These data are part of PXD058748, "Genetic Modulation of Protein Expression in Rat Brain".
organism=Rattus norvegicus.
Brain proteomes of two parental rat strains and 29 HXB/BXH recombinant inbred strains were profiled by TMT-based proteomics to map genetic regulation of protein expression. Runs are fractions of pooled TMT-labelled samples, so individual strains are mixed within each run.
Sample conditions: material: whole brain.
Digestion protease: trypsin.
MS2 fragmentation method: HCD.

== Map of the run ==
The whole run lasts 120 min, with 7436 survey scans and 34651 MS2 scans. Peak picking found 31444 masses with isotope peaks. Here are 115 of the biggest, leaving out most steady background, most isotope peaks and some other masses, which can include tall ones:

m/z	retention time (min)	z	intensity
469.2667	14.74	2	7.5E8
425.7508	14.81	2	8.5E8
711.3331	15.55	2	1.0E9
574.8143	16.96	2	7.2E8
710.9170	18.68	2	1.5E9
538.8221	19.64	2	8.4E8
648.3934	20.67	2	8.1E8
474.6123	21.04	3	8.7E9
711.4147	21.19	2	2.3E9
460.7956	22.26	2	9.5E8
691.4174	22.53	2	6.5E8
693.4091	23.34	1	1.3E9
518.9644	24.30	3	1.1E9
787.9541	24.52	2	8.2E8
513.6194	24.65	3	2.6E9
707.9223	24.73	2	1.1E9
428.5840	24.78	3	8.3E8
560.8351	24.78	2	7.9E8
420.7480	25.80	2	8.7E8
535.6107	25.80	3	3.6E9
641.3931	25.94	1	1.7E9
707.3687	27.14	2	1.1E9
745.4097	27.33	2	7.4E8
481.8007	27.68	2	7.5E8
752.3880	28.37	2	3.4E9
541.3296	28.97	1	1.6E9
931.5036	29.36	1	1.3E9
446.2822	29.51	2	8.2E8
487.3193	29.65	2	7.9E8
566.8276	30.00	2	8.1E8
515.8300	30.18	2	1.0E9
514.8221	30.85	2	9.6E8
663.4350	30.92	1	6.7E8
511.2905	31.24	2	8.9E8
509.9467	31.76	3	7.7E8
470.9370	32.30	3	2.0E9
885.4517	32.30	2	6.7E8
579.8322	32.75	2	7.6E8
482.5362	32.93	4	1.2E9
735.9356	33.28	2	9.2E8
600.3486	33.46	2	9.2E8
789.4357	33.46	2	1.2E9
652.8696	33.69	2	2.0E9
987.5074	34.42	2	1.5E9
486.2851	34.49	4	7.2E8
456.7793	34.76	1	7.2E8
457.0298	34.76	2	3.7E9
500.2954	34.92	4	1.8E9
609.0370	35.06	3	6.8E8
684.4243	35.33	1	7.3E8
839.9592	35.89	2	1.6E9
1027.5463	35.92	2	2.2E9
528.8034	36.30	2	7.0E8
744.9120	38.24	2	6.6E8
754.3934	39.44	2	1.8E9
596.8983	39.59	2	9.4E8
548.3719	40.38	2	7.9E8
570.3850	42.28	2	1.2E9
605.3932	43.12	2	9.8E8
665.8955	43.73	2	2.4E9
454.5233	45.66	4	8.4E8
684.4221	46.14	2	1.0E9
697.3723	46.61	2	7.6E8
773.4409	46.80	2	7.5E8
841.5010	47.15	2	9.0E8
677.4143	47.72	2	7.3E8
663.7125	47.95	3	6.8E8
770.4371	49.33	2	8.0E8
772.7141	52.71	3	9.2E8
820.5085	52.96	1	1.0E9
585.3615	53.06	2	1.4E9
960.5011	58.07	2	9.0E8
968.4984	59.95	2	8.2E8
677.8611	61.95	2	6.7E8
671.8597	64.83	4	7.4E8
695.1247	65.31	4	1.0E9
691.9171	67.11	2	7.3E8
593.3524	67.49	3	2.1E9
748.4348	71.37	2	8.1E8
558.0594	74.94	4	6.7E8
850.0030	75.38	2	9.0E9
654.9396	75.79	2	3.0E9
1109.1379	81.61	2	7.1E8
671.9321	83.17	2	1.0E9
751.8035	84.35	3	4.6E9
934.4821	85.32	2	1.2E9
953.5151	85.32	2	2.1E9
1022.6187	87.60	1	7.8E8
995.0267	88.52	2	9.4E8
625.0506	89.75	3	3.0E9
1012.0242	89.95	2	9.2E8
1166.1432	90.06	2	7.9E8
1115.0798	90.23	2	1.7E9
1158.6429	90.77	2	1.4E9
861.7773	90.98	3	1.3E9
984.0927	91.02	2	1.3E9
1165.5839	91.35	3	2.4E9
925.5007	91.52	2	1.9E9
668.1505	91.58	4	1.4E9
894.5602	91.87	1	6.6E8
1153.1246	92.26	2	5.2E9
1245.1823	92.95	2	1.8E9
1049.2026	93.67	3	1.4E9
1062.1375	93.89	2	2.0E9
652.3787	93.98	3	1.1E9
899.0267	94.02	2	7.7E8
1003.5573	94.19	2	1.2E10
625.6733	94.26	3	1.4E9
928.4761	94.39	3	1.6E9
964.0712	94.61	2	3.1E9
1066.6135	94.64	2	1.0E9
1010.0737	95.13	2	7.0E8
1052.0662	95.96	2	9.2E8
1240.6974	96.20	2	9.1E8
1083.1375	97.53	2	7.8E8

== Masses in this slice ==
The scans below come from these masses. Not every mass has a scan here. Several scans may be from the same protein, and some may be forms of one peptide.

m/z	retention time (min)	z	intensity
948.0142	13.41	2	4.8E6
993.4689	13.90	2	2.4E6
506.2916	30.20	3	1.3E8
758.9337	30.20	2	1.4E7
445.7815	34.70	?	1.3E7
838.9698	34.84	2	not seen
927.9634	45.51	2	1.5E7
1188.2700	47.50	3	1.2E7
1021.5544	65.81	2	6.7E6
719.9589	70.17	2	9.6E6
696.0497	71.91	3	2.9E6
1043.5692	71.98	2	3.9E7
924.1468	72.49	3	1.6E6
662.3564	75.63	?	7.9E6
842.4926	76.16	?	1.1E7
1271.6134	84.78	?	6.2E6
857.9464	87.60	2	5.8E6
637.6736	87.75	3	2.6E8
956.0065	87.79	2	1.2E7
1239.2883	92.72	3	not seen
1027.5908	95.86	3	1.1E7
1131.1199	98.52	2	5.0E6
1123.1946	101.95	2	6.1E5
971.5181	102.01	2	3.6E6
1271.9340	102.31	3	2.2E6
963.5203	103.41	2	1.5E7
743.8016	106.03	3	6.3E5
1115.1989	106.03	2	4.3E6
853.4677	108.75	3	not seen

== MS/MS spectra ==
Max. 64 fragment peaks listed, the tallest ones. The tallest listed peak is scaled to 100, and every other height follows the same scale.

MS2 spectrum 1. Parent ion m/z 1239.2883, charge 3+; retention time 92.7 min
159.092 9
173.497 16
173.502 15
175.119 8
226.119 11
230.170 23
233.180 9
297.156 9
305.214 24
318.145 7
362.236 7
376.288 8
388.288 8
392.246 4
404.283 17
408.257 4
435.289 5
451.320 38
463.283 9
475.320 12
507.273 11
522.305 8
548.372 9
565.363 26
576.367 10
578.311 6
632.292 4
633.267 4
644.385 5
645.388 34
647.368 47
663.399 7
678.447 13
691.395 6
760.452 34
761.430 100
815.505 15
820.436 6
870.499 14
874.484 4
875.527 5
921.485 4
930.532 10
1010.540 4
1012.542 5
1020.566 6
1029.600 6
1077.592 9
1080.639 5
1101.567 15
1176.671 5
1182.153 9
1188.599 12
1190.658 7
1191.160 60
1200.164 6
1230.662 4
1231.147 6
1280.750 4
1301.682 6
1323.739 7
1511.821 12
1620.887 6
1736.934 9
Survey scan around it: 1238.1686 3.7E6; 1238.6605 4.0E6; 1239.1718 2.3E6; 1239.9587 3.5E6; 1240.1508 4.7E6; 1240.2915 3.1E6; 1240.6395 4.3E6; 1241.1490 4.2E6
Marked peaks:
m/z 451.320: y1 +K(+304.21)
m/z 565.363: y2 +N
m/z 678.447: y3 +I
m/z 815.505: y4 +H
m/z 408.257: y4^2
m/z 930.532: y5 +D
m/z 1029.600: y6 +V
m/z 1176.671: y7 +F
m/z 1323.739: y8 +F
m/z 404.283: b1 +(+304.21)-V
m/z 475.320: b2 +A
m/z 647.368: b4 +GD
m/z 760.452: b5 +L
m/z 1020.566: b7 +PY
m/z 1077.592: b8 +G
m/z 376.288: a1
m/z 318.145: int PYG
m/z 633.267: int PYGWE
m/z 159.092: imm W
m/z 305.214: cleaved tag
Call: (+304.21)-VAGDLPYGWEQETDENGQVFFVDHINK(+304.21) (0.99)
From: WW domain-containing oxidoreductase (AABR07043897.1, A0ABK0L3D1)

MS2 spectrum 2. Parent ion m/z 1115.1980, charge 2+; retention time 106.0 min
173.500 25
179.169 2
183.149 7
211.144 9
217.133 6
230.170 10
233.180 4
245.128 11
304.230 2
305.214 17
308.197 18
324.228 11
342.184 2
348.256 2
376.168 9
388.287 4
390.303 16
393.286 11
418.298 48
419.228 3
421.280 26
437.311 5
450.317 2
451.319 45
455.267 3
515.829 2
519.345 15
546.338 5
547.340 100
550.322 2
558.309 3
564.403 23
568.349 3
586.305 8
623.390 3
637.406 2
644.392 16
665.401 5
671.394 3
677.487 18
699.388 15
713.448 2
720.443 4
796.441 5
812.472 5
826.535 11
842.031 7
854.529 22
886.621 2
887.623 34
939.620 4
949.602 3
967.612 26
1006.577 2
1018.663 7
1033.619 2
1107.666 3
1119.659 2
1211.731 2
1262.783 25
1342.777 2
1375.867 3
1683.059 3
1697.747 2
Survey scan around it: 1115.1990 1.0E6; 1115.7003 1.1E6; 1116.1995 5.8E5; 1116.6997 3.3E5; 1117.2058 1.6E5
Marked peaks:
m/z 451.319: y1 +K(+304.21)
m/z 564.403: y2 +I
m/z 677.487: y3 +L
m/z 887.623: y5 +PL
m/z 1018.663: y6 +M
m/z 1262.783: y8 +PF
m/z 1375.867: y9 +I
m/z 1683.059: y12 +PPL
m/z 842.031: y12^2
m/z 418.298: b1 +(+304.21)-L
m/z 547.340: b2 +E
m/z 644.392: b3 +P
m/z 854.529: b5 +PL
m/z 967.612: b6 +I
m/z 1211.731: b8 +PF
m/z 1342.777: b9 +M
m/z 949.602: b6-18
m/z 390.303: a1
m/z 519.345: a2
m/z 826.535: a5
m/z 939.620: a6
m/z 183.149: int PL-28
m/z 211.144: int PL
m/z 217.133: int PF-28
m/z 245.128: int PF
m/z 308.197: int PPL
m/z 324.228: int PLI
m/z 342.184: int MPL
m/z 376.168: int PFM
m/z 421.280: int PPLI
m/z 437.311: int PLLI
m/z 455.267: int MPLL
m/z 568.349: int PLIPF
m/z 586.305: int PFMPL
m/z 665.401: int PPLIPF
m/z 699.388: int PLIPFM
m/z 305.214: cleaved tag
Call: (+304.21)-LEPPLIPFMPLLIK(+304.21) (0.99)
From: Rap guanine nucleotide exchange factor 4 (Rapgef4, D3KR63)

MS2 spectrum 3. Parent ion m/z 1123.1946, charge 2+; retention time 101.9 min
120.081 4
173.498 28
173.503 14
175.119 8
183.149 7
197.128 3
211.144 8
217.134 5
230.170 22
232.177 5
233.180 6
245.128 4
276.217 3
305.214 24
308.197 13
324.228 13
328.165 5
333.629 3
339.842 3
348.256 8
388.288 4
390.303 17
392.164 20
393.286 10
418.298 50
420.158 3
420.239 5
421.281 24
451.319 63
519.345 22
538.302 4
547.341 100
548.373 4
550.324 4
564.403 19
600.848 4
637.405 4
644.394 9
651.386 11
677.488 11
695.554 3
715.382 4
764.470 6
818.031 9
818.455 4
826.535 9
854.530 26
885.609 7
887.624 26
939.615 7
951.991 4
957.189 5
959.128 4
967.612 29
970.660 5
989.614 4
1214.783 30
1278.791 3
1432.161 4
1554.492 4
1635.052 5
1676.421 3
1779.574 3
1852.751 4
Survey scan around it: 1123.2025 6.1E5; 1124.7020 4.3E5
Relative to scan 2, the neutral mass is about 15.99 Da heavier. Shared peaks include that scan's b2, b3, b5, b6, y1, y2, y3 and y5. Shifted by that mass: that scan's y8 to 1278.791.
Marked peaks:
m/z 451.319: y1 +K(+304.21)
m/z 564.403: y2 +I
m/z 677.488: y3 +L
m/z 887.624: y5 +PL
m/z 1278.791: y8 +PFM(+15.99)
m/z 418.298: b1 +(+304.21)-L
m/z 547.341: b2 +E
m/z 644.394: b3 +P
m/z 854.530: b5 +PL
m/z 967.612: b6 +I
m/z 970.660: y6-64
m/z 1214.783: y8-64
m/z 1635.052: y12-64
m/z 390.303: a1
m/z 519.345: a2
m/z 826.535: a5
m/z 939.615: a6
m/z 183.149: int PL-28
m/z 211.144: int PL
m/z 217.134: int PF-28
m/z 245.128: int PF
m/z 308.197: int PPL
m/z 324.228: int PLI
m/z 392.164: int PFM(+15.99)
m/z 421.281: int PPLI
m/z 715.382: int PLIPFM(+15.99)
m/z 120.081: imm F
m/z 305.214: cleaved tag
Call: (+304.21)-LEPPLIPFM(+15.99)PLLIK(+304.21) (0.99)
From: Rap guanine nucleotide exchange factor 4 (Rapgef4, D3KR63)

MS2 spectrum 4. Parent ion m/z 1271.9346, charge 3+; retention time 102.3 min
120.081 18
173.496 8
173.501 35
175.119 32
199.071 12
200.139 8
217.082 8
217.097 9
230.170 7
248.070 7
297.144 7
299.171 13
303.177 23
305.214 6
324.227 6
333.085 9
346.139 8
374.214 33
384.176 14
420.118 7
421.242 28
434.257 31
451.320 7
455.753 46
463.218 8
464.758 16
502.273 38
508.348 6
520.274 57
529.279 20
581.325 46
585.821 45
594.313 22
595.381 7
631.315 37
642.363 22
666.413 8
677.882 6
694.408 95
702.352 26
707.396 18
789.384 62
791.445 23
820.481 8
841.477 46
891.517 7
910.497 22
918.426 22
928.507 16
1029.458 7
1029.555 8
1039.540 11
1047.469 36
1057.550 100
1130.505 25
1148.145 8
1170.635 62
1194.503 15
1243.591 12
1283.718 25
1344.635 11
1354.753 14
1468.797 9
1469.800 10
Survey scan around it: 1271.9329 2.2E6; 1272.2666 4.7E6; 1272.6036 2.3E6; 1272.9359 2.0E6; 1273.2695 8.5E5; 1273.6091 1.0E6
Marked peaks:
m/z 175.119: y1 +R
m/z 303.177: y2 +Q
m/z 374.214: y3 +A
m/z 502.273: y4 +Q
m/z 631.315: y5 +E
m/z 702.352: y6 +A
m/z 789.384: y7 +S
m/z 918.426: y8 +E
m/z 1047.469: y9 +E
m/z 1194.503: y10 +M(+15.99)
m/z 434.257: b1 +(+304.21)-E
m/z 581.325: b2 +F
m/z 694.408: b3 +I
m/z 841.477: b4 +F
m/z 928.507: b5 +S
m/z 1057.550: b6 +E
m/z 1170.635: b7 +L
m/z 1283.718: b8 +L
m/z 1354.753: b9 +A
m/z 1468.797: b10 +N
m/z 1029.458: y9-18
m/z 1130.505: y10-64
m/z 1243.591: y11-64
m/z 1344.635: y12-64
m/z 910.497: b5-18
m/z 1039.540: b6-18
m/z 666.413: a3
m/z 1029.555: a6
m/z 199.071: int SE-18
m/z 217.082: int SE
m/z 248.070: int SC(+57.02)
m/z 299.171: int LAN
m/z 333.085: int C(+57.02)GD
m/z 420.118: int SC(+57.02)GD
m/z 120.081: imm F
m/z 305.214: cleaved tag
m/z 1469.800: b10 M+1
Call: (+304.21)-EFIFSELLANLYSC(+57.02)GDQNTLM(+15.99)EESAEQAQR (0.99)
From: Dynamin-1 (Dnm1, P21575)

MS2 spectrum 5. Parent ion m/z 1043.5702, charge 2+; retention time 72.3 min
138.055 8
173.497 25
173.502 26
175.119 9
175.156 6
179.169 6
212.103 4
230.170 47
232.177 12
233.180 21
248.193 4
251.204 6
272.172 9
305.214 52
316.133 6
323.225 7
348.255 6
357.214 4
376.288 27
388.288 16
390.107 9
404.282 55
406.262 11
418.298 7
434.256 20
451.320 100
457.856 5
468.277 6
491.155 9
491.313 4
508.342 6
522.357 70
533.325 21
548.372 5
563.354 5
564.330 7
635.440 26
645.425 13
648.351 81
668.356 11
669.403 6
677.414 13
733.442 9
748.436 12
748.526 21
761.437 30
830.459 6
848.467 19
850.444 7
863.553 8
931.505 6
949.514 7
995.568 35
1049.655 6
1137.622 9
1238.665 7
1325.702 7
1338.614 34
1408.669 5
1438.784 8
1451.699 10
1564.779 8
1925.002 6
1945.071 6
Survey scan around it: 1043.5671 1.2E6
Marked peaks:
m/z 451.320: y1 +K(+304.21)
m/z 522.357: y2 +A
m/z 635.440: y3 +I
m/z 748.526: y4 +L
m/z 863.553: y5 +D
m/z 1137.622: y7 +C(+57.02)N
m/z 1238.665: y8 +T
m/z 1325.702: y9 +S
m/z 1438.784: y10 +L
m/z 404.282: b1 +(+304.21)-V
m/z 533.325: b2 +E
m/z 648.351: b3 +D
m/z 761.437: b4 +L
m/z 848.467: b5 +S
m/z 949.514: b6 +T
m/z 1338.614: b9 +C(+57.02)ND
m/z 1451.699: b10 +L
m/z 1564.779: b11 +I
m/z 830.459: b5-18
m/z 931.505: b6-18
m/z 376.288: a1
m/z 733.442: a4
m/z 390.107: int C(+57.02)ND
m/z 491.155: int TC(+57.02)ND
m/z 305.214: cleaved tag
Call: (+304.21)-VEDLSTC(+57.02)NDLIAK(+304.21) (0.99)
From: Oxysterol-binding protein (Osbp, D4A9D8)

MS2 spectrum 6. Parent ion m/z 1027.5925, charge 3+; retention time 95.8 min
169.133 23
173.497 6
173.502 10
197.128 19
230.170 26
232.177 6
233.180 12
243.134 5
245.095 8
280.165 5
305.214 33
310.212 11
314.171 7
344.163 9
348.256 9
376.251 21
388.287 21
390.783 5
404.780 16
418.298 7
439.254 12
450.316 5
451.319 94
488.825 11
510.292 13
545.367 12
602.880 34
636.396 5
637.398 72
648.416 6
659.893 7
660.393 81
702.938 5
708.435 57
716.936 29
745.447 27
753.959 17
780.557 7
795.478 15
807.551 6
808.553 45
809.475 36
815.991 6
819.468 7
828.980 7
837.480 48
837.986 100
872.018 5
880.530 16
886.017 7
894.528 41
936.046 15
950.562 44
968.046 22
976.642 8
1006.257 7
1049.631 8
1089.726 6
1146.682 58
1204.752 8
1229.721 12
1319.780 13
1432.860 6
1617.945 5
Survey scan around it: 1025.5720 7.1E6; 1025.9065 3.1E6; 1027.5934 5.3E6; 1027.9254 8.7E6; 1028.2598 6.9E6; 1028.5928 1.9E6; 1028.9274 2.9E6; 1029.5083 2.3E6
Marked peaks:
m/z 451.319: y1 +K(+304.21)
m/z 637.398: y2 +W
m/z 708.435: y3 +A
m/z 837.480: y4 +E
m/z 950.562: y5 +L
m/z 1049.631: y6 +V
m/z 1146.682: y7 +P
m/z 376.251: b1 +(+304.21)-A
m/z 808.553: b2 +K(+304.21)
m/z 404.780: b2^2
m/z 976.642: b4 +PA
m/z 488.825: b4^2
m/z 1089.726: b5 +L
m/z 545.367: b5^2
m/z 1204.752: b6 +D
m/z 602.880: b6^2
m/z 1319.780: b7 +D
m/z 660.393: b7^2
m/z 1432.860: b8 +L
m/z 716.936: b8^2
m/z 745.447: b9^2 +G
m/z 1617.945: b10 +Q
m/z 809.475: b10^2
m/z 837.986: b11^2 +G
m/z 894.528: b12^2 +L
m/z 968.046: b13^2 +M(+15.99)
m/z 819.468: y4-18
m/z 1229.721: y8-64
m/z 828.980: b11-18^2
m/z 886.017: b12-17^2
m/z 348.256: a1
m/z 780.557: a2
m/z 1006.257: precursor-64^3
m/z 169.133: int PV-28
m/z 197.128: int PV
m/z 243.134: int LE
m/z 245.095: int M(+15.99)P
m/z 310.212: int PVL
m/z 314.171: int LEA
m/z 344.163: int M(+15.99)PV
m/z 439.254: int PVLE
m/z 510.292: int PVLEA
m/z 305.214: cleaved tag
Call: (+304.21)-AK(+304.21)PALDDLGQGLM(+15.99)PVLEAWK(+304.21) (0.99)
From: Apolipoprotein A-I (Apoa1, P04639)

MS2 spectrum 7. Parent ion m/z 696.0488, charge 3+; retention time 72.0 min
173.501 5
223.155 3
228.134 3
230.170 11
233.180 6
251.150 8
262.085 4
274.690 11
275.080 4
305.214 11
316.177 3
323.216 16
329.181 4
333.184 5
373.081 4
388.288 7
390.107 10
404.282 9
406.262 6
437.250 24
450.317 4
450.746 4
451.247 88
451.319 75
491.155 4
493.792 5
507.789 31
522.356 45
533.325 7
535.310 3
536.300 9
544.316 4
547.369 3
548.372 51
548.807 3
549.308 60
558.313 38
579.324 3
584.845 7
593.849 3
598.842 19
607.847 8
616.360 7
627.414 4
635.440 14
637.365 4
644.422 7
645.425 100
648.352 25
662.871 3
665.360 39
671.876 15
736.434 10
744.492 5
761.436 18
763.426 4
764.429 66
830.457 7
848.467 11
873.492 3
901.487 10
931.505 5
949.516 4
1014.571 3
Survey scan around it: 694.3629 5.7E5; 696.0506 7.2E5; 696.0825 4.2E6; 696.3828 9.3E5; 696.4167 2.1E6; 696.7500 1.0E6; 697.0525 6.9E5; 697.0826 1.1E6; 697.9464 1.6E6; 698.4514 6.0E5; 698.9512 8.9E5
Same neutral mass as scan 5, in a different charge state and at about the same time. The peaks in common include scan 5's b2, b3, b4, b5, b6, y1, y2 and y3.
Marked peaks:
m/z 451.319: y1 +K(+304.21)
m/z 522.356: y2 +A
m/z 635.440: y3 +I
m/z 404.282: b1 +(+304.21)-V
m/z 533.325: b2 +E
m/z 648.352: b3 +D
m/z 761.436: b4 +L
m/z 848.467: b5 +S
m/z 949.516: b6 +T
m/z 830.457: b5-18
m/z 931.505: b6-18
m/z 390.107: int C(+57.02)ND
m/z 491.155: int TC(+57.02)ND
m/z 305.214: cleaved tag
Call: (+304.21)-VEDLSTC(+57.02)NDLIAK(+304.21) (0.99)
From: Oxysterol-binding protein (Osbp, D4A9D8)
Probable second peptide in the scan: (+304.21)-TMQVHLTVQVPPK(+304.21) [z=3] - y2 548.372, y3 645.425, b3 665.360, y4 744.492, b4 764.429, b5 901.487, b6 1014.571

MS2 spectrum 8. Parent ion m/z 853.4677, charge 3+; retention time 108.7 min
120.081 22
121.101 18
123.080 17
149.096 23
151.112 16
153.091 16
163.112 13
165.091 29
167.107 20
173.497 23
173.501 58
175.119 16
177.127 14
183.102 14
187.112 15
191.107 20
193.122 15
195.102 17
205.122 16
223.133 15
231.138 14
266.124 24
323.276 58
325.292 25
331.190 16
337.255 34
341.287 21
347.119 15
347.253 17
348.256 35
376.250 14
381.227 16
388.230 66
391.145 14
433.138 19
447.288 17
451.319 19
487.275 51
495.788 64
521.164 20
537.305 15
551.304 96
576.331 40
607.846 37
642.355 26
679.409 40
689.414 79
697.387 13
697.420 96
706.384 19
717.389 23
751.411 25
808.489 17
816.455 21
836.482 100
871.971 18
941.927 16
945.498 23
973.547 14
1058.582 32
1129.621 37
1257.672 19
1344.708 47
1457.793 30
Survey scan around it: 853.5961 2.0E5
Marked peaks:
m/z 175.119: y1 +R
m/z 388.230: y4 +AAA
m/z 717.389: y7 +LTD
m/z 816.455: y8 +V
m/z 945.498: y9 +E
m/z 1058.582: y10 +L
m/z 1129.621: y11 +A
m/z 1257.672: y12 +Q
m/z 1344.708: y13 +S
m/z 1457.793: y14 +L
m/z 376.250: b1 +(+304.21)-A
m/z 447.288: b2 +A
m/z 576.331: b3 +E
m/z 689.414: b4 +L
m/z 836.482: b5 +F
m/z 973.547: b6 +H
m/z 487.275: b6^2
m/z 551.304: b7^2 +Q
m/z 607.846: b8^2 +L
m/z 871.971: b13^2
m/z 642.355: b9-18^2
m/z 706.384: b10-18^2
m/z 348.256: a1
m/z 808.489: a5
m/z 266.124: int HQ
m/z 120.081: imm F
Call: (+304.21)-AAELFHQLSQALEVLTDAAAR (0.99)
From: DnaJ homolog subfamily C member 17 (Dnajc17, D3ZSC8)

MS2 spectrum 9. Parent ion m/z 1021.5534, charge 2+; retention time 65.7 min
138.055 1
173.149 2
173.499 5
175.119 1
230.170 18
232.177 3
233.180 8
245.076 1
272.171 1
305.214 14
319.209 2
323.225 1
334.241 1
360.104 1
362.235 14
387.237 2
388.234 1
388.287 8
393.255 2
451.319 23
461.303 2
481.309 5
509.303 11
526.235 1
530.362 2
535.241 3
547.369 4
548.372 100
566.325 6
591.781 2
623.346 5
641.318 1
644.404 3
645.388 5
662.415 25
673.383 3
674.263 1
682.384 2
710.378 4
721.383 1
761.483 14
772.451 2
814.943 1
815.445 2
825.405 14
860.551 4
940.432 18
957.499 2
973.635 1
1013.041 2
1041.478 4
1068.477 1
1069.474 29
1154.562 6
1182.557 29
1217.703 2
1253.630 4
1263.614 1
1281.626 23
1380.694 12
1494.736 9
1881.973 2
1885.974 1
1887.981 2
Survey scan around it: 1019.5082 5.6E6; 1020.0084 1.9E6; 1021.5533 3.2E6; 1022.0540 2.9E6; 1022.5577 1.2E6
Marked peaks:
m/z 451.319: y1 +K(+304.21)
m/z 548.372: y2 +P
m/z 662.415: y3 +N
m/z 761.483: y4 +V
m/z 860.551: y5 +V
m/z 973.635: y6 +L
m/z 1217.703: y8 +DE
m/z 362.235: b1 +(+304.21)-G
m/z 509.303: b2 +F
m/z 566.325: b3 +G
m/z 623.346: b4 +G
m/z 710.378: b5 +S
m/z 825.405: b6 +D
m/z 940.432: b7 +D
m/z 1069.474: b8 +E
m/z 1182.557: b9 +L
m/z 1281.626: b10 +V
m/z 1380.694: b11 +V
m/z 1494.736: b12 +N
m/z 530.362: y2-18
m/z 644.404: y3-18
m/z 645.388: y3-17
m/z 1263.614: b10-18
m/z 334.241: a1
m/z 481.309: a2
m/z 682.384: a5
m/z 1041.478: a8
m/z 1154.562: a9
m/z 1253.630: a10
m/z 1013.041: precursor-17^2
m/z 245.076: int DE
m/z 360.104: int DDE
m/z 305.214: cleaved tag
Call: (+304.21)-GFGGSDDELVVNPK(+304.21) (0.99)
From: GATOR1 complex protein DEPDC5 (Depdc5, A0A8I5YBC5)

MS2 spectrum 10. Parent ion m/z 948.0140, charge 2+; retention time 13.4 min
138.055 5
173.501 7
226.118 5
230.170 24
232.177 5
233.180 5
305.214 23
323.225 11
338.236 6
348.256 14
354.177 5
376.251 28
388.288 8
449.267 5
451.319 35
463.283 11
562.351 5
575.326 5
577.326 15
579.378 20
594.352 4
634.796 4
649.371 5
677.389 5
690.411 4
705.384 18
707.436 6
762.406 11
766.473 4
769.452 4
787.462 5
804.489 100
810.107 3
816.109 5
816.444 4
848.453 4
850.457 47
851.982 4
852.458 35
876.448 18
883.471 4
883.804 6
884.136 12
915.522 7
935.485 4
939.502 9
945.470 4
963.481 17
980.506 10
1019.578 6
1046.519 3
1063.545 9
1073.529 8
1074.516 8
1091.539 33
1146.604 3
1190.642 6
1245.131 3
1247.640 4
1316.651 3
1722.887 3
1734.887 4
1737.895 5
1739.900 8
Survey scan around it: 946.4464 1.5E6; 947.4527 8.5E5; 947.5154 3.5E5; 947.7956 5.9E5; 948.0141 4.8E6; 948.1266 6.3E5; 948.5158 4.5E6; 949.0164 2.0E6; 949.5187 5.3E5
Marked peaks:
m/z 451.319: y1 +K(+304.21)
m/z 579.378: y2 +Q
m/z 707.436: y3 +Q
m/z 804.489: y4 +P
m/z 1019.578: y6 +SQ
m/z 1190.642: y8 +GN
m/z 376.251: b1 +(+304.21)-A
m/z 463.283: b2 +S
m/z 577.326: b3 +N
m/z 705.384: b4 +Q
m/z 762.406: b5 +G
m/z 876.448: b6 +N
m/z 963.481: b7 +S
m/z 1091.539: b8 +Q
m/z 1316.651: b10 +PQ
m/z 562.351: y2-17
m/z 690.411: y3-17
m/z 787.462: y4-17
m/z 915.522: y5-17
m/z 945.470: b7-18
m/z 1073.529: b8-18
m/z 1074.516: b8-17
m/z 348.256: a1
m/z 677.389: a4
m/z 848.453: a6
m/z 935.485: a7
m/z 1063.545: a8
m/z 939.502: precursor-17^2
m/z 226.118: int QP
m/z 354.177: int QPQ
m/z 305.214: cleaved tag
Call: (+304.21)-ASNQGNSQPQQK(+304.21) (0.99)
From: Rap guanine nucleotide exchange factor 4 (Rapgef4, D3KR63)

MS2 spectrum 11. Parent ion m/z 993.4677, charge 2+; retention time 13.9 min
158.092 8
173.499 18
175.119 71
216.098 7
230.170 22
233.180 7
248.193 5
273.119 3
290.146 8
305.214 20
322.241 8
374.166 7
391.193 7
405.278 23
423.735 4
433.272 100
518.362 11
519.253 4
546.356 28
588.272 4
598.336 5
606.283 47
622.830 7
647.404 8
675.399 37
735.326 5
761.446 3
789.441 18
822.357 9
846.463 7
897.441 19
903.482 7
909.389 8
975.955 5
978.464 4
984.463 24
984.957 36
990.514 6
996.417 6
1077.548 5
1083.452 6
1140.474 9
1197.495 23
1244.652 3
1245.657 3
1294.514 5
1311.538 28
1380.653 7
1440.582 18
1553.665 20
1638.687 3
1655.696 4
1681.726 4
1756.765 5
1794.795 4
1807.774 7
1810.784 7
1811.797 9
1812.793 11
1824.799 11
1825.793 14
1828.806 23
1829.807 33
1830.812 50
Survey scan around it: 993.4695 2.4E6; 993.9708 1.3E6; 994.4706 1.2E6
Marked peaks:
m/z 175.119: y1 +R
m/z 290.146: y2 +D
m/z 391.193: y3 +T
m/z 519.253: y4 +Q
m/z 606.283: y5 +S
m/z 735.326: y6 +E
m/z 822.357: y7 +S
m/z 909.389: y8 +S
m/z 996.417: y9 +S
m/z 1083.452: y10 +S
m/z 1140.474: y11 +G
m/z 1197.495: y12 +G
m/z 1311.538: y13 +N
m/z 1440.582: y14 +E
m/z 1553.665: y15 +L
m/z 433.272: b1 +(+304.21)-Q
m/z 546.356: b2 +L
m/z 675.399: b3 +E
m/z 789.441: b4 +N
m/z 846.463: b5 +G
m/z 903.482: b6 +G
m/z 990.514: b7 +S
m/z 1077.548: b8 +S
m/z 1380.653: b11 +SSE
m/z 158.092: y1-17
m/z 273.119: y2-17
m/z 374.166: y3-17
m/z 588.272: y5-18
m/z 1294.514: y13-17
m/z 1794.795: b15-17
m/z 405.278: a1
m/z 518.362: a2
m/z 647.404: a3
m/z 761.446: a4
m/z 984.463: precursor-18^2
m/z 984.957: precursor-17^2
m/z 216.098: int SQ
m/z 305.214: cleaved tag
Call: (+304.21)-QLENGGSSSSESQTDR (0.99)
From: Nucleoporin 50 (Nup50, G3V7R1)

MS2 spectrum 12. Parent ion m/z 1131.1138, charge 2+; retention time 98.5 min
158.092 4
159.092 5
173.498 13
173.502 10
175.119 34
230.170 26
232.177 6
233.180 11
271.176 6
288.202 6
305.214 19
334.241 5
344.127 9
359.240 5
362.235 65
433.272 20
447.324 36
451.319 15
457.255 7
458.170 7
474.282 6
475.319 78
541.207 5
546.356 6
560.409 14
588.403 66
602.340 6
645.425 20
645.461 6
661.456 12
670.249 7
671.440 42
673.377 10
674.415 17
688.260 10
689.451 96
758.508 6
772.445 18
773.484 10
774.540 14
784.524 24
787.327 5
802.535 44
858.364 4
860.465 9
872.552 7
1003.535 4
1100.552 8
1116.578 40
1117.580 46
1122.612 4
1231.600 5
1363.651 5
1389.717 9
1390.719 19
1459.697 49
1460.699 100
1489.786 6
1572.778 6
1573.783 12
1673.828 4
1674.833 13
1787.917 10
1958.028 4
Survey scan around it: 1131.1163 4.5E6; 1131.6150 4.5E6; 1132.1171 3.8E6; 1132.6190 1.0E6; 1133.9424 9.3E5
Marked peaks:
m/z 175.119: y1 +R
m/z 288.202: y2 +L
m/z 474.282: y3 +W
m/z 602.340: y4 +Q
m/z 673.377: y5 +A
m/z 772.445: y6 +V
m/z 1116.578: y9 +NTE
m/z 1231.600: y10 +D
m/z 1459.697: y12 +PM
m/z 1572.778: y13 +I
m/z 1673.828: y14 +T
m/z 362.235: b1 +(+304.21)-G
m/z 475.319: b2 +L
m/z 588.403: b3 +L
m/z 689.451: b4 +T
m/z 802.535: b5 +I
m/z 1489.786: b11
m/z 158.092: y1-17
m/z 271.176: y2-17
m/z 457.255: y3-17
m/z 671.440: b4-18
m/z 784.524: b5-18
m/z 334.241: a1
m/z 447.324: a2
m/z 560.409: a3
m/z 661.456: a4
m/z 774.540: a5
m/z 1122.612: precursor-17^2
m/z 344.127: int PMD
m/z 458.170: int PMDN
m/z 688.260: int PMDNTE
m/z 159.092: imm W
m/z 305.214: cleaved tag
m/z 1117.580: y9 M+1
Call: (+304.21)-GLLTIPMDNTEVAQWLR (0.99)
From: Golgi brefeldin A resistant guanine nucleotide exchange factor 1 (Gbf1, F1M8X9)

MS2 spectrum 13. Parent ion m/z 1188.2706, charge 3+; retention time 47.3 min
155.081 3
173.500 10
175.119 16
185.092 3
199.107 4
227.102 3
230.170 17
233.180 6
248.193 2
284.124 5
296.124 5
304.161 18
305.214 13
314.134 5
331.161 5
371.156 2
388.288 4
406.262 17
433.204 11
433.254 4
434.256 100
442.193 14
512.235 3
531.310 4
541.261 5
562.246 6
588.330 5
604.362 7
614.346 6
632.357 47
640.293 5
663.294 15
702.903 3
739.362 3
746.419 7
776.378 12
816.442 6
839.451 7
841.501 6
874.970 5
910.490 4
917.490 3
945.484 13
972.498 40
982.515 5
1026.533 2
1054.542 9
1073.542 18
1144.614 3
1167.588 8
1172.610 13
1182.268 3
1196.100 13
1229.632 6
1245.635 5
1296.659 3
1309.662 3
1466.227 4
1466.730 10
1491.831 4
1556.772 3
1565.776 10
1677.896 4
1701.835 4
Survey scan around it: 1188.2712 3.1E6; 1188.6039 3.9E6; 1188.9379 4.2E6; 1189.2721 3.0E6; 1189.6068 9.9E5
Marked peaks:
m/z 175.119: y1 +R
m/z 304.161: y2 +E
m/z 433.204: y3 +E
m/z 562.246: y4 +E
m/z 663.294: y5 +T
m/z 776.378: y6 +L
m/z 972.498: y8 +PV
m/z 702.903: y9^2 +K(+304.21)
m/z 1491.831: y10 +S
m/z 746.419: y10^2
m/z 1677.896: y12 +GE
m/z 839.451: y12^2
m/z 874.970: y13^2 +A
m/z 910.490: y14^2 +A
m/z 982.515: y16^2 +GS
m/z 1054.542: y18^2 +GS
m/z 1167.588: y20^2 +PE
m/z 1196.100: y21^2 +G
m/z 1245.635: y22^2 +V
m/z 1309.662: y23^2 +Q
m/z 1466.227: y26^2 +PSE
m/z 434.256: b1 +(+304.21)-E
m/z 531.310: b2 +P
m/z 632.357: b3 +T
m/z 816.442: b5 +PS
m/z 945.484: b6 +E
m/z 1073.542: b7 +Q
m/z 1172.610: b8 +V
m/z 1229.632: b9 +G
m/z 614.346: b3-18
m/z 406.262: a1
m/z 604.362: a3
m/z 917.490: a6
m/z 1144.614: a8
m/z 1182.268: precursor-18^3
m/z 155.081: int GP
m/z 185.092: int PS
m/z 199.107: int PT
m/z 227.102: int PE
m/z 284.124: int GPE
m/z 296.124: int PSE-18
m/z 314.134: int PSE
m/z 371.156: int PEGS
m/z 442.193: int PSEQ
m/z 512.235: int PTPSE
m/z 541.261: int PSEQV
m/z 640.293: int PTPSEQ
m/z 305.214: cleaved tag
m/z 1466.730: y26^2 M+1
Call: (+304.21)-EPTPSEQVGPEGSGSAAGESK(+304.21)PVLTEEER (0.99)
From: UBX domain-containing protein 1 (Ubxn1, Q499N6)

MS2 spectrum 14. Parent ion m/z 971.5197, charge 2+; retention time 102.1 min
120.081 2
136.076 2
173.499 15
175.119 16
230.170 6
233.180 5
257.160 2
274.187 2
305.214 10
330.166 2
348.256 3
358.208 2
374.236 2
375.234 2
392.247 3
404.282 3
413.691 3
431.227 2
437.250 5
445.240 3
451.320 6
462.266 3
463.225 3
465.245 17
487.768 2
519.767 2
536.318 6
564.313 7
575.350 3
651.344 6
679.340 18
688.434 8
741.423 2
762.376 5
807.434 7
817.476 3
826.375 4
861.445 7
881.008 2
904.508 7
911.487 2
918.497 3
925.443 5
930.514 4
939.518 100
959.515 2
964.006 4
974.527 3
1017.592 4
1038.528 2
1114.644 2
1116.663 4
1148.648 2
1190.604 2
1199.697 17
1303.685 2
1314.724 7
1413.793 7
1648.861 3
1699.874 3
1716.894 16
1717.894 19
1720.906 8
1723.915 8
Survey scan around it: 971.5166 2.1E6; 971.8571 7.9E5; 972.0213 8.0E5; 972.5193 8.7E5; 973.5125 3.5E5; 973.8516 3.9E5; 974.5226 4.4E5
Marked peaks:
m/z 175.119: y1 +R
m/z 274.187: y2 +V
m/z 375.234: y3 +T
m/z 462.266: y4 +S
m/z 575.350: y5 +I
m/z 688.434: y6 +L
m/z 817.476: y7 +E
m/z 904.508: y8 +S
m/z 1017.592: y9 +I
m/z 1116.663: y10 +V
m/z 465.245: b1 +(+304.21)-C(+57.02)
m/z 564.313: b2 +V
m/z 679.340: b3 +D
m/z 826.375: b4 +M(+15.99)
m/z 925.443: b5 +V
m/z 1038.528: b6 +I
m/z 257.160: y2-17
m/z 358.208: y3-17
m/z 445.240: y4-17
m/z 1199.697: y11-64
m/z 1314.724: y12-64
m/z 1413.793: y13-64
m/z 762.376: b4-64
m/z 861.445: b5-64
m/z 974.527: b6-64
m/z 1190.604: b8-64
m/z 1303.685: b9-64
m/z 437.250: a1
m/z 536.318: a2
m/z 651.344: a3
m/z 939.518: precursor-64^2
m/z 330.166: int ISE
m/z 305.214: cleaved tag
Call: (+304.21)-C(+57.02)VDM(+15.99)VISELISTVR (0.99)
From: a variant or close relative of Dynamin-1 (Dnm1, P21575)

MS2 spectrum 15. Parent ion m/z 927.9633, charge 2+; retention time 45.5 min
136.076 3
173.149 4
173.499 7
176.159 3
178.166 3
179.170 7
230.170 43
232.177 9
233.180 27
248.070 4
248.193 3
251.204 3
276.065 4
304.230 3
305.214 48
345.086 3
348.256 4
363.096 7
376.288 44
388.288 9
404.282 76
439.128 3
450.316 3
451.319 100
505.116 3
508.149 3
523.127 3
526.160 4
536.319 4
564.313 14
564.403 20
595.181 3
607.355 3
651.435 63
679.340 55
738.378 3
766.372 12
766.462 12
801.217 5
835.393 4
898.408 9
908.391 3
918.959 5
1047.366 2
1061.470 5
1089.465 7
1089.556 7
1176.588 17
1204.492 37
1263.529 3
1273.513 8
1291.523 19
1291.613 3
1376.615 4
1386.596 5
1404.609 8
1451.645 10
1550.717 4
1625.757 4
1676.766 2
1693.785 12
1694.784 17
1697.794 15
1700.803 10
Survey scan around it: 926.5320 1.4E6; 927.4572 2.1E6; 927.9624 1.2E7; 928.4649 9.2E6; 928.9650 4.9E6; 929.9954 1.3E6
Marked peaks:
m/z 451.319: y1 +K(+304.21)
m/z 564.403: y2 +I
m/z 651.435: y3 +S
m/z 766.462: y4 +D
m/z 1089.556: y6 +C(+57.02)Y
m/z 1176.588: y7 +S
m/z 1291.613: y8 +D
m/z 1451.645: y9 +C(+57.02)
m/z 404.282: b1 +(+304.21)-V
m/z 564.313: b2 +C(+57.02)
m/z 679.340: b3 +D
m/z 766.372: b4 +S
m/z 1089.465: b6 +C(+57.02)Y
m/z 1204.492: b7 +D
m/z 1291.523: b8 +S
m/z 1404.609: b9 +I
m/z 908.391: b5-18
m/z 1273.513: b8-18
m/z 1386.596: b9-18
m/z 376.288: a1
m/z 536.319: a2
m/z 738.378: a4
m/z 1061.470: a6
m/z 1263.529: a8
m/z 1376.615: a9
m/z 918.959: precursor-18^2
m/z 248.070: int SC(+57.02)
m/z 276.065: int C(+57.02)D
m/z 345.086: int C(+57.02)DS-18
m/z 363.096: int C(+57.02)DS
m/z 439.128: int C(+57.02)YD
m/z 523.127: int C(+57.02)DSC(+57.02)
m/z 526.160: int DSC(+57.02)Y
m/z 136.076: imm Y
m/z 305.214: cleaved tag
Call: (+304.21)-VC(+57.02)DSC(+57.02)YDSIK(+304.21) (0.99)
From: WD repeat and FYVE domain-containing protein 1 (Wdfy1, A0A0G2K3L8)

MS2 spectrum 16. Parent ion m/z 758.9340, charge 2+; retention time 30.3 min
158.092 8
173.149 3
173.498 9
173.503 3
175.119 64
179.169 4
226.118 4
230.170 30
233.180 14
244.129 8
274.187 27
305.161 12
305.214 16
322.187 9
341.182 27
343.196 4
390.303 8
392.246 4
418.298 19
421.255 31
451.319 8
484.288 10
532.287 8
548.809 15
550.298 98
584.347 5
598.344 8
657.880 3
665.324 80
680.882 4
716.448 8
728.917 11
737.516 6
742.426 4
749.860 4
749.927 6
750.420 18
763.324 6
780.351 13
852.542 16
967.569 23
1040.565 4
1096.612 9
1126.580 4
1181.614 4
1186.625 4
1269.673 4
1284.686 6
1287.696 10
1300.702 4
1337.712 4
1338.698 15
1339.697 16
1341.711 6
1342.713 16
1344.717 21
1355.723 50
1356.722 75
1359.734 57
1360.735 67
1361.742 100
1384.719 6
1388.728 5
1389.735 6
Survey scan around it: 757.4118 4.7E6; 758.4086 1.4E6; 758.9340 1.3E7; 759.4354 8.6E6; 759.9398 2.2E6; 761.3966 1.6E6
Marked peaks:
m/z 175.119: y1 +R
m/z 322.187: y2 +F
m/z 421.255: y3 +V
m/z 550.298: y4 +E
m/z 665.324: y5 +D
m/z 780.351: y6 +D
m/z 737.516: b1 +(+304.21)-K(+304.21)
m/z 852.542: b2 +D
m/z 967.569: b3 +D
m/z 1096.612: b4 +E
m/z 548.809: b4^2
m/z 598.344: b5^2 +V
m/z 158.092: y1-17
m/z 305.161: y2-17
m/z 532.287: y4-18
m/z 763.324: y6-17
m/z 749.927: precursor-18^2
m/z 750.420: precursor-17^2
m/z 305.214: cleaved tag
Call: (+304.21)-K(+304.21)DDEVFR (0.99)
From: Glutamate receptor ionotropic, delta-2 (Grid2, Q63226)

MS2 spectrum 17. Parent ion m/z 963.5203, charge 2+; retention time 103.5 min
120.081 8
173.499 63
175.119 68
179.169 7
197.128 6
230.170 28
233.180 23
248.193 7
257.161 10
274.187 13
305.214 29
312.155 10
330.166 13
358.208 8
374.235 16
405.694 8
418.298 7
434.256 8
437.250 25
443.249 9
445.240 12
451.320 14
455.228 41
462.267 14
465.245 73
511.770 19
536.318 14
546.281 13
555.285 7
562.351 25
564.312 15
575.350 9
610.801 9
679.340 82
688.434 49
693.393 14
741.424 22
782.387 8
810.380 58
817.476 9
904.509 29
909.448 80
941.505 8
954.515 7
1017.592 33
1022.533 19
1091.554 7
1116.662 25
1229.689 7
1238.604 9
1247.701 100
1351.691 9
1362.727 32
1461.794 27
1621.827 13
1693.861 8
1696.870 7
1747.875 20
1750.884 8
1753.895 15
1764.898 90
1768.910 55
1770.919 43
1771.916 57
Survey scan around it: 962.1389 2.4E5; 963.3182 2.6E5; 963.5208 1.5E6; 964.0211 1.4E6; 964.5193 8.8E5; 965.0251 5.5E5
Against scan 14, this peptide measures about 16.00 Da lighter. Shared peaks include that scan's y2, y4, y5, y6, y7, y8, y9 and y10. Shifted by that mass: scan 14's b4 to 810.380, b5 to 909.448, b6 to 1022.533.
Marked peaks:
m/z 175.119: y1 +R
m/z 274.187: y2 +V
m/z 462.267: y4 +ST
m/z 575.350: y5 +I
m/z 688.434: y6 +L
m/z 817.476: y7 +E
m/z 904.509: y8 +S
m/z 1017.592: y9 +I
m/z 1116.662: y10 +V
m/z 1247.701: y11 +M
m/z 1362.727: y12 +D
m/z 1461.794: y13 +V
m/z 465.245: b1 +(+304.21)-C(+57.02)
m/z 564.312: b2 +V
m/z 679.340: b3 +D
m/z 810.380: b4 +M
m/z 909.448: b5 +V
m/z 1022.533: b6 +I
m/z 1238.604: b8 +SE
m/z 1351.691: b9 +L
m/z 257.161: y2-17
m/z 358.208: y3-17
m/z 445.240: y4-17
m/z 1229.689: y11-18
m/z 1091.554: b7-18
m/z 437.250: a1
m/z 536.318: a2
m/z 782.387: a4
m/z 954.515: precursor-18^2
m/z 312.155: int ISE-18
m/z 330.166: int ISE
m/z 443.249: int ISEL
m/z 305.214: cleaved tag
Call: (+304.21)-C(+57.02)VDMVISELISTVR (0.99)
From: a variant or close relative of Dynamin-1 (Dnm1, P21575)

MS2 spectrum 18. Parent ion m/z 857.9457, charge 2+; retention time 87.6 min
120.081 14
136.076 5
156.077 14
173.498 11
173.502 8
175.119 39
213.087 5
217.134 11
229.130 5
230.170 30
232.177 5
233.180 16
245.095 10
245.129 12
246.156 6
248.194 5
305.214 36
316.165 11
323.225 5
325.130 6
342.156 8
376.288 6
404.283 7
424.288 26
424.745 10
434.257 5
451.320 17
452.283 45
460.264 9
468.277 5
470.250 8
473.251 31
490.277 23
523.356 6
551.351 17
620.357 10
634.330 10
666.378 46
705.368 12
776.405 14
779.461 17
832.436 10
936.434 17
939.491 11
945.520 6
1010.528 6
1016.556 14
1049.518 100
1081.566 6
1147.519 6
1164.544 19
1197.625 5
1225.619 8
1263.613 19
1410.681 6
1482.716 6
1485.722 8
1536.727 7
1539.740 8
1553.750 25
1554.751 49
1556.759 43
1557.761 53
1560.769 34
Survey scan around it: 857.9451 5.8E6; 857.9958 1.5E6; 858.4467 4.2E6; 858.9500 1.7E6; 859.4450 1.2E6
Marked peaks:
m/z 175.119: y1 +R
m/z 246.156: y2 +A
m/z 490.277: y4 +PF
m/z 634.330: y6 +GS
m/z 705.368: y7 +A
m/z 776.405: y8 +A
m/z 936.434: y9 +C(+57.02)
m/z 1049.518: y10 +L
m/z 1164.544: y11 +D
m/z 1263.613: y12 +V
m/z 452.283: b1 +(+304.21)-F
m/z 551.351: b2 +V
m/z 666.378: b3 +D
m/z 779.461: b4 +L
m/z 939.491: b5 +C(+57.02)
m/z 1010.528: b6 +A
m/z 1081.566: b7 +A
m/z 1225.619: b9 +GS
m/z 229.130: y2-17
m/z 473.251: y4-17
m/z 1147.519: y11-17
m/z 424.288: a1
m/z 523.356: a2
m/z 1197.625: a9
m/z 217.134: int PF-28
m/z 245.129: int PF
m/z 316.165: int PFA
m/z 120.081: imm F
m/z 305.214: cleaved tag
Call: (+304.21)-FVDLC(+57.02)AAGSPFAR (0.99)
From: Voltage-dependent N-type calcium channel subunit alpha-1B (Cacna1b, Q02294)

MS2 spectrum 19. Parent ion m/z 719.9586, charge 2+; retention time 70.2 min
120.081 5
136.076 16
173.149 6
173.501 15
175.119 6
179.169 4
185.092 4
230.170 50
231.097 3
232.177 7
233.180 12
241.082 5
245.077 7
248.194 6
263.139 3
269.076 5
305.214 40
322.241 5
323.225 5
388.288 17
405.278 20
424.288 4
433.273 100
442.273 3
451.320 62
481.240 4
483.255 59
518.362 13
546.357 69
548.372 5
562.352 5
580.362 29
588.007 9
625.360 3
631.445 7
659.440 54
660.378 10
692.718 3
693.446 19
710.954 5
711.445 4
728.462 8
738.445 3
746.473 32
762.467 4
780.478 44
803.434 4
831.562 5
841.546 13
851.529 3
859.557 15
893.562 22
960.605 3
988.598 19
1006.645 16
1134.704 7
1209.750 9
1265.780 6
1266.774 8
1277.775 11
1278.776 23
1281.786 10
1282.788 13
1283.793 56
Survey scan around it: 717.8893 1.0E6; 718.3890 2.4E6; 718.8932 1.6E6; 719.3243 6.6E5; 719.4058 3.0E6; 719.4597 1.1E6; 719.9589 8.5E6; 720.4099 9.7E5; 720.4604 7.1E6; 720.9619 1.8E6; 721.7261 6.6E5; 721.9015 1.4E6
Marked peaks:
m/z 451.320: y1 +K(+304.21)
m/z 580.362: y2 +E
m/z 693.446: y3 +I
m/z 780.478: y4 +S
m/z 893.562: y5 +L
m/z 1006.645: y6 +L
m/z 433.273: b1 +(+304.21)-Q
m/z 546.357: b2 +L
m/z 659.440: b3 +L
m/z 746.473: b4 +S
m/z 859.557: b5 +I
m/z 988.598: b6 +E
m/z 562.352: y2-18
m/z 762.467: y4-18
m/z 728.462: b4-18
m/z 841.546: b5-18
m/z 405.278: a1
m/z 518.362: a2
m/z 631.445: a3
m/z 831.562: a5
m/z 960.605: a6
m/z 710.954: precursor-18^2
m/z 711.445: precursor-17^2
m/z 305.214: cleaved tag
Call: (+304.21)-QLLSIEK(+304.21) (0.55); (+304.21)-QLLSLEK(+304.21) (0.35); (+304.21)-QLISIEK(+304.21) (0.05)
I/L variants: identical fragment masses.
From: Dynamin-1 (Dnm1, P21575) (or a close relative)

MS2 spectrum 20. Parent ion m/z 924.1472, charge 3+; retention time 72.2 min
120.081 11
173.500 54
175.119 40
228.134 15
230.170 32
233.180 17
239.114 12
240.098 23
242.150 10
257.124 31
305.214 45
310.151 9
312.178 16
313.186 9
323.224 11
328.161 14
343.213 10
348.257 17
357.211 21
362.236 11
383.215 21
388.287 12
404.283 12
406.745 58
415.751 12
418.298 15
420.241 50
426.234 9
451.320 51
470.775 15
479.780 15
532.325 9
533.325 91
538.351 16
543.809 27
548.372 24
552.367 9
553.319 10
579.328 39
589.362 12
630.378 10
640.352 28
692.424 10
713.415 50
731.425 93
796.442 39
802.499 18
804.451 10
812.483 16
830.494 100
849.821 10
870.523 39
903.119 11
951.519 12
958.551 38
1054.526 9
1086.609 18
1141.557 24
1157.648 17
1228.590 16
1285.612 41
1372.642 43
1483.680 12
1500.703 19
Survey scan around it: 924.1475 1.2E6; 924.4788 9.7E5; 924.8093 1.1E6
Marked peaks:
m/z 175.119: y1 +R
m/z 312.178: y2 +H
m/z 383.215: y3 +A
m/z 553.319: y5 +AV
m/z 640.352: y6 +S
m/z 796.442: y8 +GV
m/z 1054.526: y10 +EE
m/z 1141.557: y11 +S
m/z 1228.590: y12 +S
m/z 1285.612: y13 +G
m/z 1372.642: y14 +S
m/z 1500.703: y15 +Q
m/z 420.241: b1 +(+304.21)-D
m/z 533.325: b2 +L
m/z 630.378: b3 +P
m/z 731.425: b4 +T
m/z 830.494: b5 +V
m/z 958.551: b6 +Q
m/z 1086.609: b7 +Q
m/z 1157.648: b8 +A
m/z 1483.680: y15-17
m/z 713.415: b4-18
m/z 812.483: b5-18
m/z 802.499: a5
m/z 228.134: int VQ
m/z 242.150: int LQ
m/z 257.124: int QQ
m/z 313.186: int QAL
m/z 328.161: int QQA
m/z 357.211: int VSAV
m/z 426.234: int PTVQ
m/z 305.214: cleaved tag
Call: (+304.21)-DLPTVQQALQSGSSEEGVSAVAHR (0.99)
From: V-type proton ATPase subunit a (Tcirg1, A0A8I5ZND3)

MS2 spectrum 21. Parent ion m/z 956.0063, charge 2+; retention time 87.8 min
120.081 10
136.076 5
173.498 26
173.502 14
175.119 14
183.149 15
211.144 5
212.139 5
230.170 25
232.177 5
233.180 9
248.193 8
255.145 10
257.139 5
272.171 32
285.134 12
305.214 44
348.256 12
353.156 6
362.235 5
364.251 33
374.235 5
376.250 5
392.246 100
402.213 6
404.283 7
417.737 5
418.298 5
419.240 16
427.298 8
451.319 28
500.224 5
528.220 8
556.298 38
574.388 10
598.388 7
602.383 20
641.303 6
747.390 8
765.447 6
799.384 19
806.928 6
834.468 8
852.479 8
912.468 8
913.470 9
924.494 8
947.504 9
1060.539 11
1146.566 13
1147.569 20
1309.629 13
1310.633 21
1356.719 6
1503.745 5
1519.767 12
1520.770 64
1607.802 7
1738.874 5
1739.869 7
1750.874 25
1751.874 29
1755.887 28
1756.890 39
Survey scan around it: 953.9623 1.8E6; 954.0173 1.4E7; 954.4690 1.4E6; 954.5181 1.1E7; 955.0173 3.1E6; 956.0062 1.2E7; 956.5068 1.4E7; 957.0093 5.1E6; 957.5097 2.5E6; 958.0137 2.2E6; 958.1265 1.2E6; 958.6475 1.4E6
Marked peaks:
m/z 175.119: y1 +R
m/z 272.171: y2 +P
m/z 419.240: y3 +F
m/z 556.298: y4 +H
m/z 799.384: y7 +GGE
m/z 912.468: y8 +I
m/z 1146.566: y10 +SF
m/z 1309.629: y11 +Y
m/z 1519.767: y13 +PI
m/z 392.246: b1 +(+304.21)-S
m/z 602.383: b3 +PI
m/z 765.447: b4 +Y
m/z 852.479: b5 +S
m/z 255.145: y2-17
m/z 402.213: y3-17
m/z 834.468: b5-18
m/z 364.251: a1
m/z 574.388: a3
m/z 183.149: int PI-28
m/z 211.144: int PI
m/z 257.139: int HF-28
m/z 285.134: int HF
m/z 120.081: imm F
m/z 136.076: imm Y
m/z 305.214: cleaved tag
Call: (+304.21)-SPIYSFIGGEHFPR (0.99)
From: Tyrosine-protein phosphatase non-receptor type substrate 1 (Sirpa, P97710)

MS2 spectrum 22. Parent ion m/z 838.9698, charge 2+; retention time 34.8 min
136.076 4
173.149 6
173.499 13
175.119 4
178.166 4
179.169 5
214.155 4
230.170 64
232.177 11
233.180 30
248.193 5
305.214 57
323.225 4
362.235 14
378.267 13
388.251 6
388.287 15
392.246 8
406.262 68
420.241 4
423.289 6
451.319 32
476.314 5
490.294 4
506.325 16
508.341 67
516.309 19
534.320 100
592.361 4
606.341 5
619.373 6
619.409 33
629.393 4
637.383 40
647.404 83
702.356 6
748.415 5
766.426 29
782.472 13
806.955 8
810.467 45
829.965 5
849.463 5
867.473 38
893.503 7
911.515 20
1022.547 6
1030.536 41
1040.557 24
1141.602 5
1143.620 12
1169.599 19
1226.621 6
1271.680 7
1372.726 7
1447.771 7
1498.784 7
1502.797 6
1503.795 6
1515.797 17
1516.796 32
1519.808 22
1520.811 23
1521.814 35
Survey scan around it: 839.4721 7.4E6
Marked peaks:
m/z 451.319: y1 +K(+304.21)
m/z 508.341: y2 +G
m/z 637.383: y3 +E
m/z 766.426: y4 +E
m/z 867.473: y5 +T
m/z 1030.536: y6 +Y
m/z 1143.620: y7 +I
m/z 1271.680: y8 +Q
m/z 406.262: b1 +(+304.21)-T
m/z 534.320: b2 +Q
m/z 647.404: b3 +I
m/z 810.467: b4 +Y
m/z 911.515: b5 +T
m/z 1040.557: b6 +E
m/z 1169.599: b7 +E
m/z 1226.621: b8 +G
m/z 619.373: y3-18
m/z 748.415: y4-18
m/z 849.463: y5-18
m/z 516.309: b2-18
m/z 629.393: b3-18
m/z 893.503: b5-18
m/z 1022.547: b6-18
m/z 378.267: a1
m/z 506.325: a2
m/z 619.409: a3
m/z 782.472: a4
m/z 1141.602: a7
m/z 829.965: precursor-18^2
m/z 136.076: imm Y
m/z 305.214: cleaved tag
Call: (+304.21)-TQIYTEEGK(+304.21) (0.99)
From: Netrin-G1 (Ntng1, A6HV45)

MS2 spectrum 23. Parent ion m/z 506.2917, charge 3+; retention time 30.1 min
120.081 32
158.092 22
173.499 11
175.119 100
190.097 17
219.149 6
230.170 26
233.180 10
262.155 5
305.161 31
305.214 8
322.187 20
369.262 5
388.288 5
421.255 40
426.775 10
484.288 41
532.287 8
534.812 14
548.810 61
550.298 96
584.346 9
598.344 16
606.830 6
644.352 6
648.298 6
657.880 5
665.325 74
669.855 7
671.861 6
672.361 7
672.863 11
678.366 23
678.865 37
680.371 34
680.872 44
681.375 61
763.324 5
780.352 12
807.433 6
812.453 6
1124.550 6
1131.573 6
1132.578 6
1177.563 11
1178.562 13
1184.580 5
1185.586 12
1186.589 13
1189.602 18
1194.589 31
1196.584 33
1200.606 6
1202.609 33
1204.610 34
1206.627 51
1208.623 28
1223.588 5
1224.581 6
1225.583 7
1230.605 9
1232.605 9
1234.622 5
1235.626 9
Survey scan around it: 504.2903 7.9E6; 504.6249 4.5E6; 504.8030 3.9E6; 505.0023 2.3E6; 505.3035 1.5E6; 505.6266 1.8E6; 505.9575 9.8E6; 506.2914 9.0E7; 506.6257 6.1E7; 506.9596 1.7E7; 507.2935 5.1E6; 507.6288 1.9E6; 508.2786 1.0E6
Same neutral mass as scan 16, at another charge and at about the same time. The peaks in common include scan 16's b4^2, b5^2, y1, y2, y3, y4, y5 and y6.
Marked peaks:
m/z 175.119: y1 +R
m/z 322.187: y2 +F
m/z 421.255: y3 +V
m/z 550.298: y4 +E
m/z 665.325: y5 +D
m/z 780.352: y6 +D
m/z 369.262: b1^2 +(+304.21)-K(+304.21)
m/z 426.775: b2^2 +D
m/z 484.288: b3^2 +D
m/z 548.810: b4^2 +E
m/z 598.344: b5^2 +V
m/z 158.092: y1-17
m/z 305.161: y2-17
m/z 532.287: y4-18
m/z 648.298: y5-17
m/z 763.324: y6-17
m/z 120.081: imm F
m/z 305.214: cleaved tag
Call: (+304.21)-K(+304.21)DDEVFR (0.99)
From: Glutamate receptor ionotropic, delta-2 (Grid2, Q63226)

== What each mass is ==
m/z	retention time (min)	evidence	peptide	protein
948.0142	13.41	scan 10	(+304.21)-ASNQGNSQPQQK(+304.21)	Rapgef4
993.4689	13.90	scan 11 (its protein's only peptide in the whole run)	(+304.21)-QLENGGSSSSESQTDR	Nup50 (rests on one peptide)
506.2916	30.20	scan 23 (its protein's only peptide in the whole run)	(+304.21)-K(+304.21)DDEVFR	Grid2 (rests on one peptide)
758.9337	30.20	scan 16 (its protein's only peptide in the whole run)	(+304.21)-K(+304.21)DDEVFR	Grid2 (rests on one peptide)
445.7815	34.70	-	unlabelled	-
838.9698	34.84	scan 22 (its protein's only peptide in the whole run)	(+304.21)-TQIYTEEGK(+304.21)	Ntng1 (rests on one peptide)
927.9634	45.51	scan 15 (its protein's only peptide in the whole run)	(+304.21)-VC(+57.02)DSC(+57.02)YDSIK(+304.21)	Wdfy1 (rests on one peptide)
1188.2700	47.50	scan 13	(+304.21)-EPTPSEQVGPEGSGSAAGESK(+304.21)PVLTEEER	Ubxn1
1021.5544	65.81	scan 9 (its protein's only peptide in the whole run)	(+304.21)-GFGGSDDELVVNPK(+304.21)	Depdc5 (rests on one peptide)
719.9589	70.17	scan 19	(+304.21)-QLLSIEK(+304.21) (I or L uncertain)	Dnm1 (or a close relative)
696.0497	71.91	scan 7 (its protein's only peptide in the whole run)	(+304.21)-VEDLSTC(+57.02)NDLIAK(+304.21)	Osbp (rests on one peptide)
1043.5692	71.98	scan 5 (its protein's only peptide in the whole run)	(+304.21)-VEDLSTC(+57.02)NDLIAK(+304.21)	Osbp (rests on one peptide)
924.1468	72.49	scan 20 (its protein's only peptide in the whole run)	(+304.21)-DLPTVQQALQSGSSEEGVSAVAHR	Tcirg1 (rests on one peptide)
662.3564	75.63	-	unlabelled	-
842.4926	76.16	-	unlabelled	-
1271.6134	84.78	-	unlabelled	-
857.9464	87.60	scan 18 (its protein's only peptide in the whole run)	(+304.21)-FVDLC(+57.02)AAGSPFAR	Cacna1b (rests on one peptide)
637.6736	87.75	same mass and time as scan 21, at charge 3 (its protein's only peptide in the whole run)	(+304.21)-SPIYSFIGGEHFPR	Sirpa (rests on one peptide)
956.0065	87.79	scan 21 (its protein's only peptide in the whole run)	(+304.21)-SPIYSFIGGEHFPR	Sirpa (rests on one peptide)
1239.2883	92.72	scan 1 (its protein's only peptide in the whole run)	(+304.21)-VAGDLPYGWEQETDENGQVFFVDHINK(+304.21)	WW domain-containing oxidoreductase (A0ABK0L3D1) (rests on one peptide)
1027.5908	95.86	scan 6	(+304.21)-AK(+304.21)PALDDLGQGLM(+15.99)PVLEAWK(+304.21)	Apoa1
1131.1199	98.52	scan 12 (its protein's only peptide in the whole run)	(+304.21)-GLLTIPMDNTEVAQWLR	Gbf1 (rests on one peptide)
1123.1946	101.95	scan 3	(+304.21)-LEPPLIPFM(+15.99)PLLIK(+304.21)	Rapgef4
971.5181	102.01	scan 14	(+304.21)-C(+57.02)VDM(+15.99)VISELISTVR	a variant or close relative of Dnm1
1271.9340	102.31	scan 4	(+304.21)-EFIFSELLANLYSC(+57.02)GDQNTLM(+15.99)EESAEQAQR	Dnm1
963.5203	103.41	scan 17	(+304.21)-C(+57.02)VDMVISELISTVR	a variant or close relative of Dnm1
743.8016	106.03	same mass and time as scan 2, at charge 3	(+304.21)-LEPPLIPFMPLLIK(+304.21)	Rapgef4
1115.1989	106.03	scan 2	(+304.21)-LEPPLIPFMPLLIK(+304.21)	Rapgef4
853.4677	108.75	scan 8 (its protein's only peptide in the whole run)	(+304.21)-AAELFHQLSQALEVLTDAAAR	Dnajc17 (rests on one peptide)

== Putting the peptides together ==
- Scans 2, 3 and 10: 2 peptides of Rap guanine nucleotide exchange factor 4 (Rapgef4, D3KR63). These scans cover residues 486-497 and 916-929 of its 1011 residues.
- Scans 4, 14, 17 and 19: 3 peptides of Dynamin-1 (Dnm1, P21575) or of its close relatives.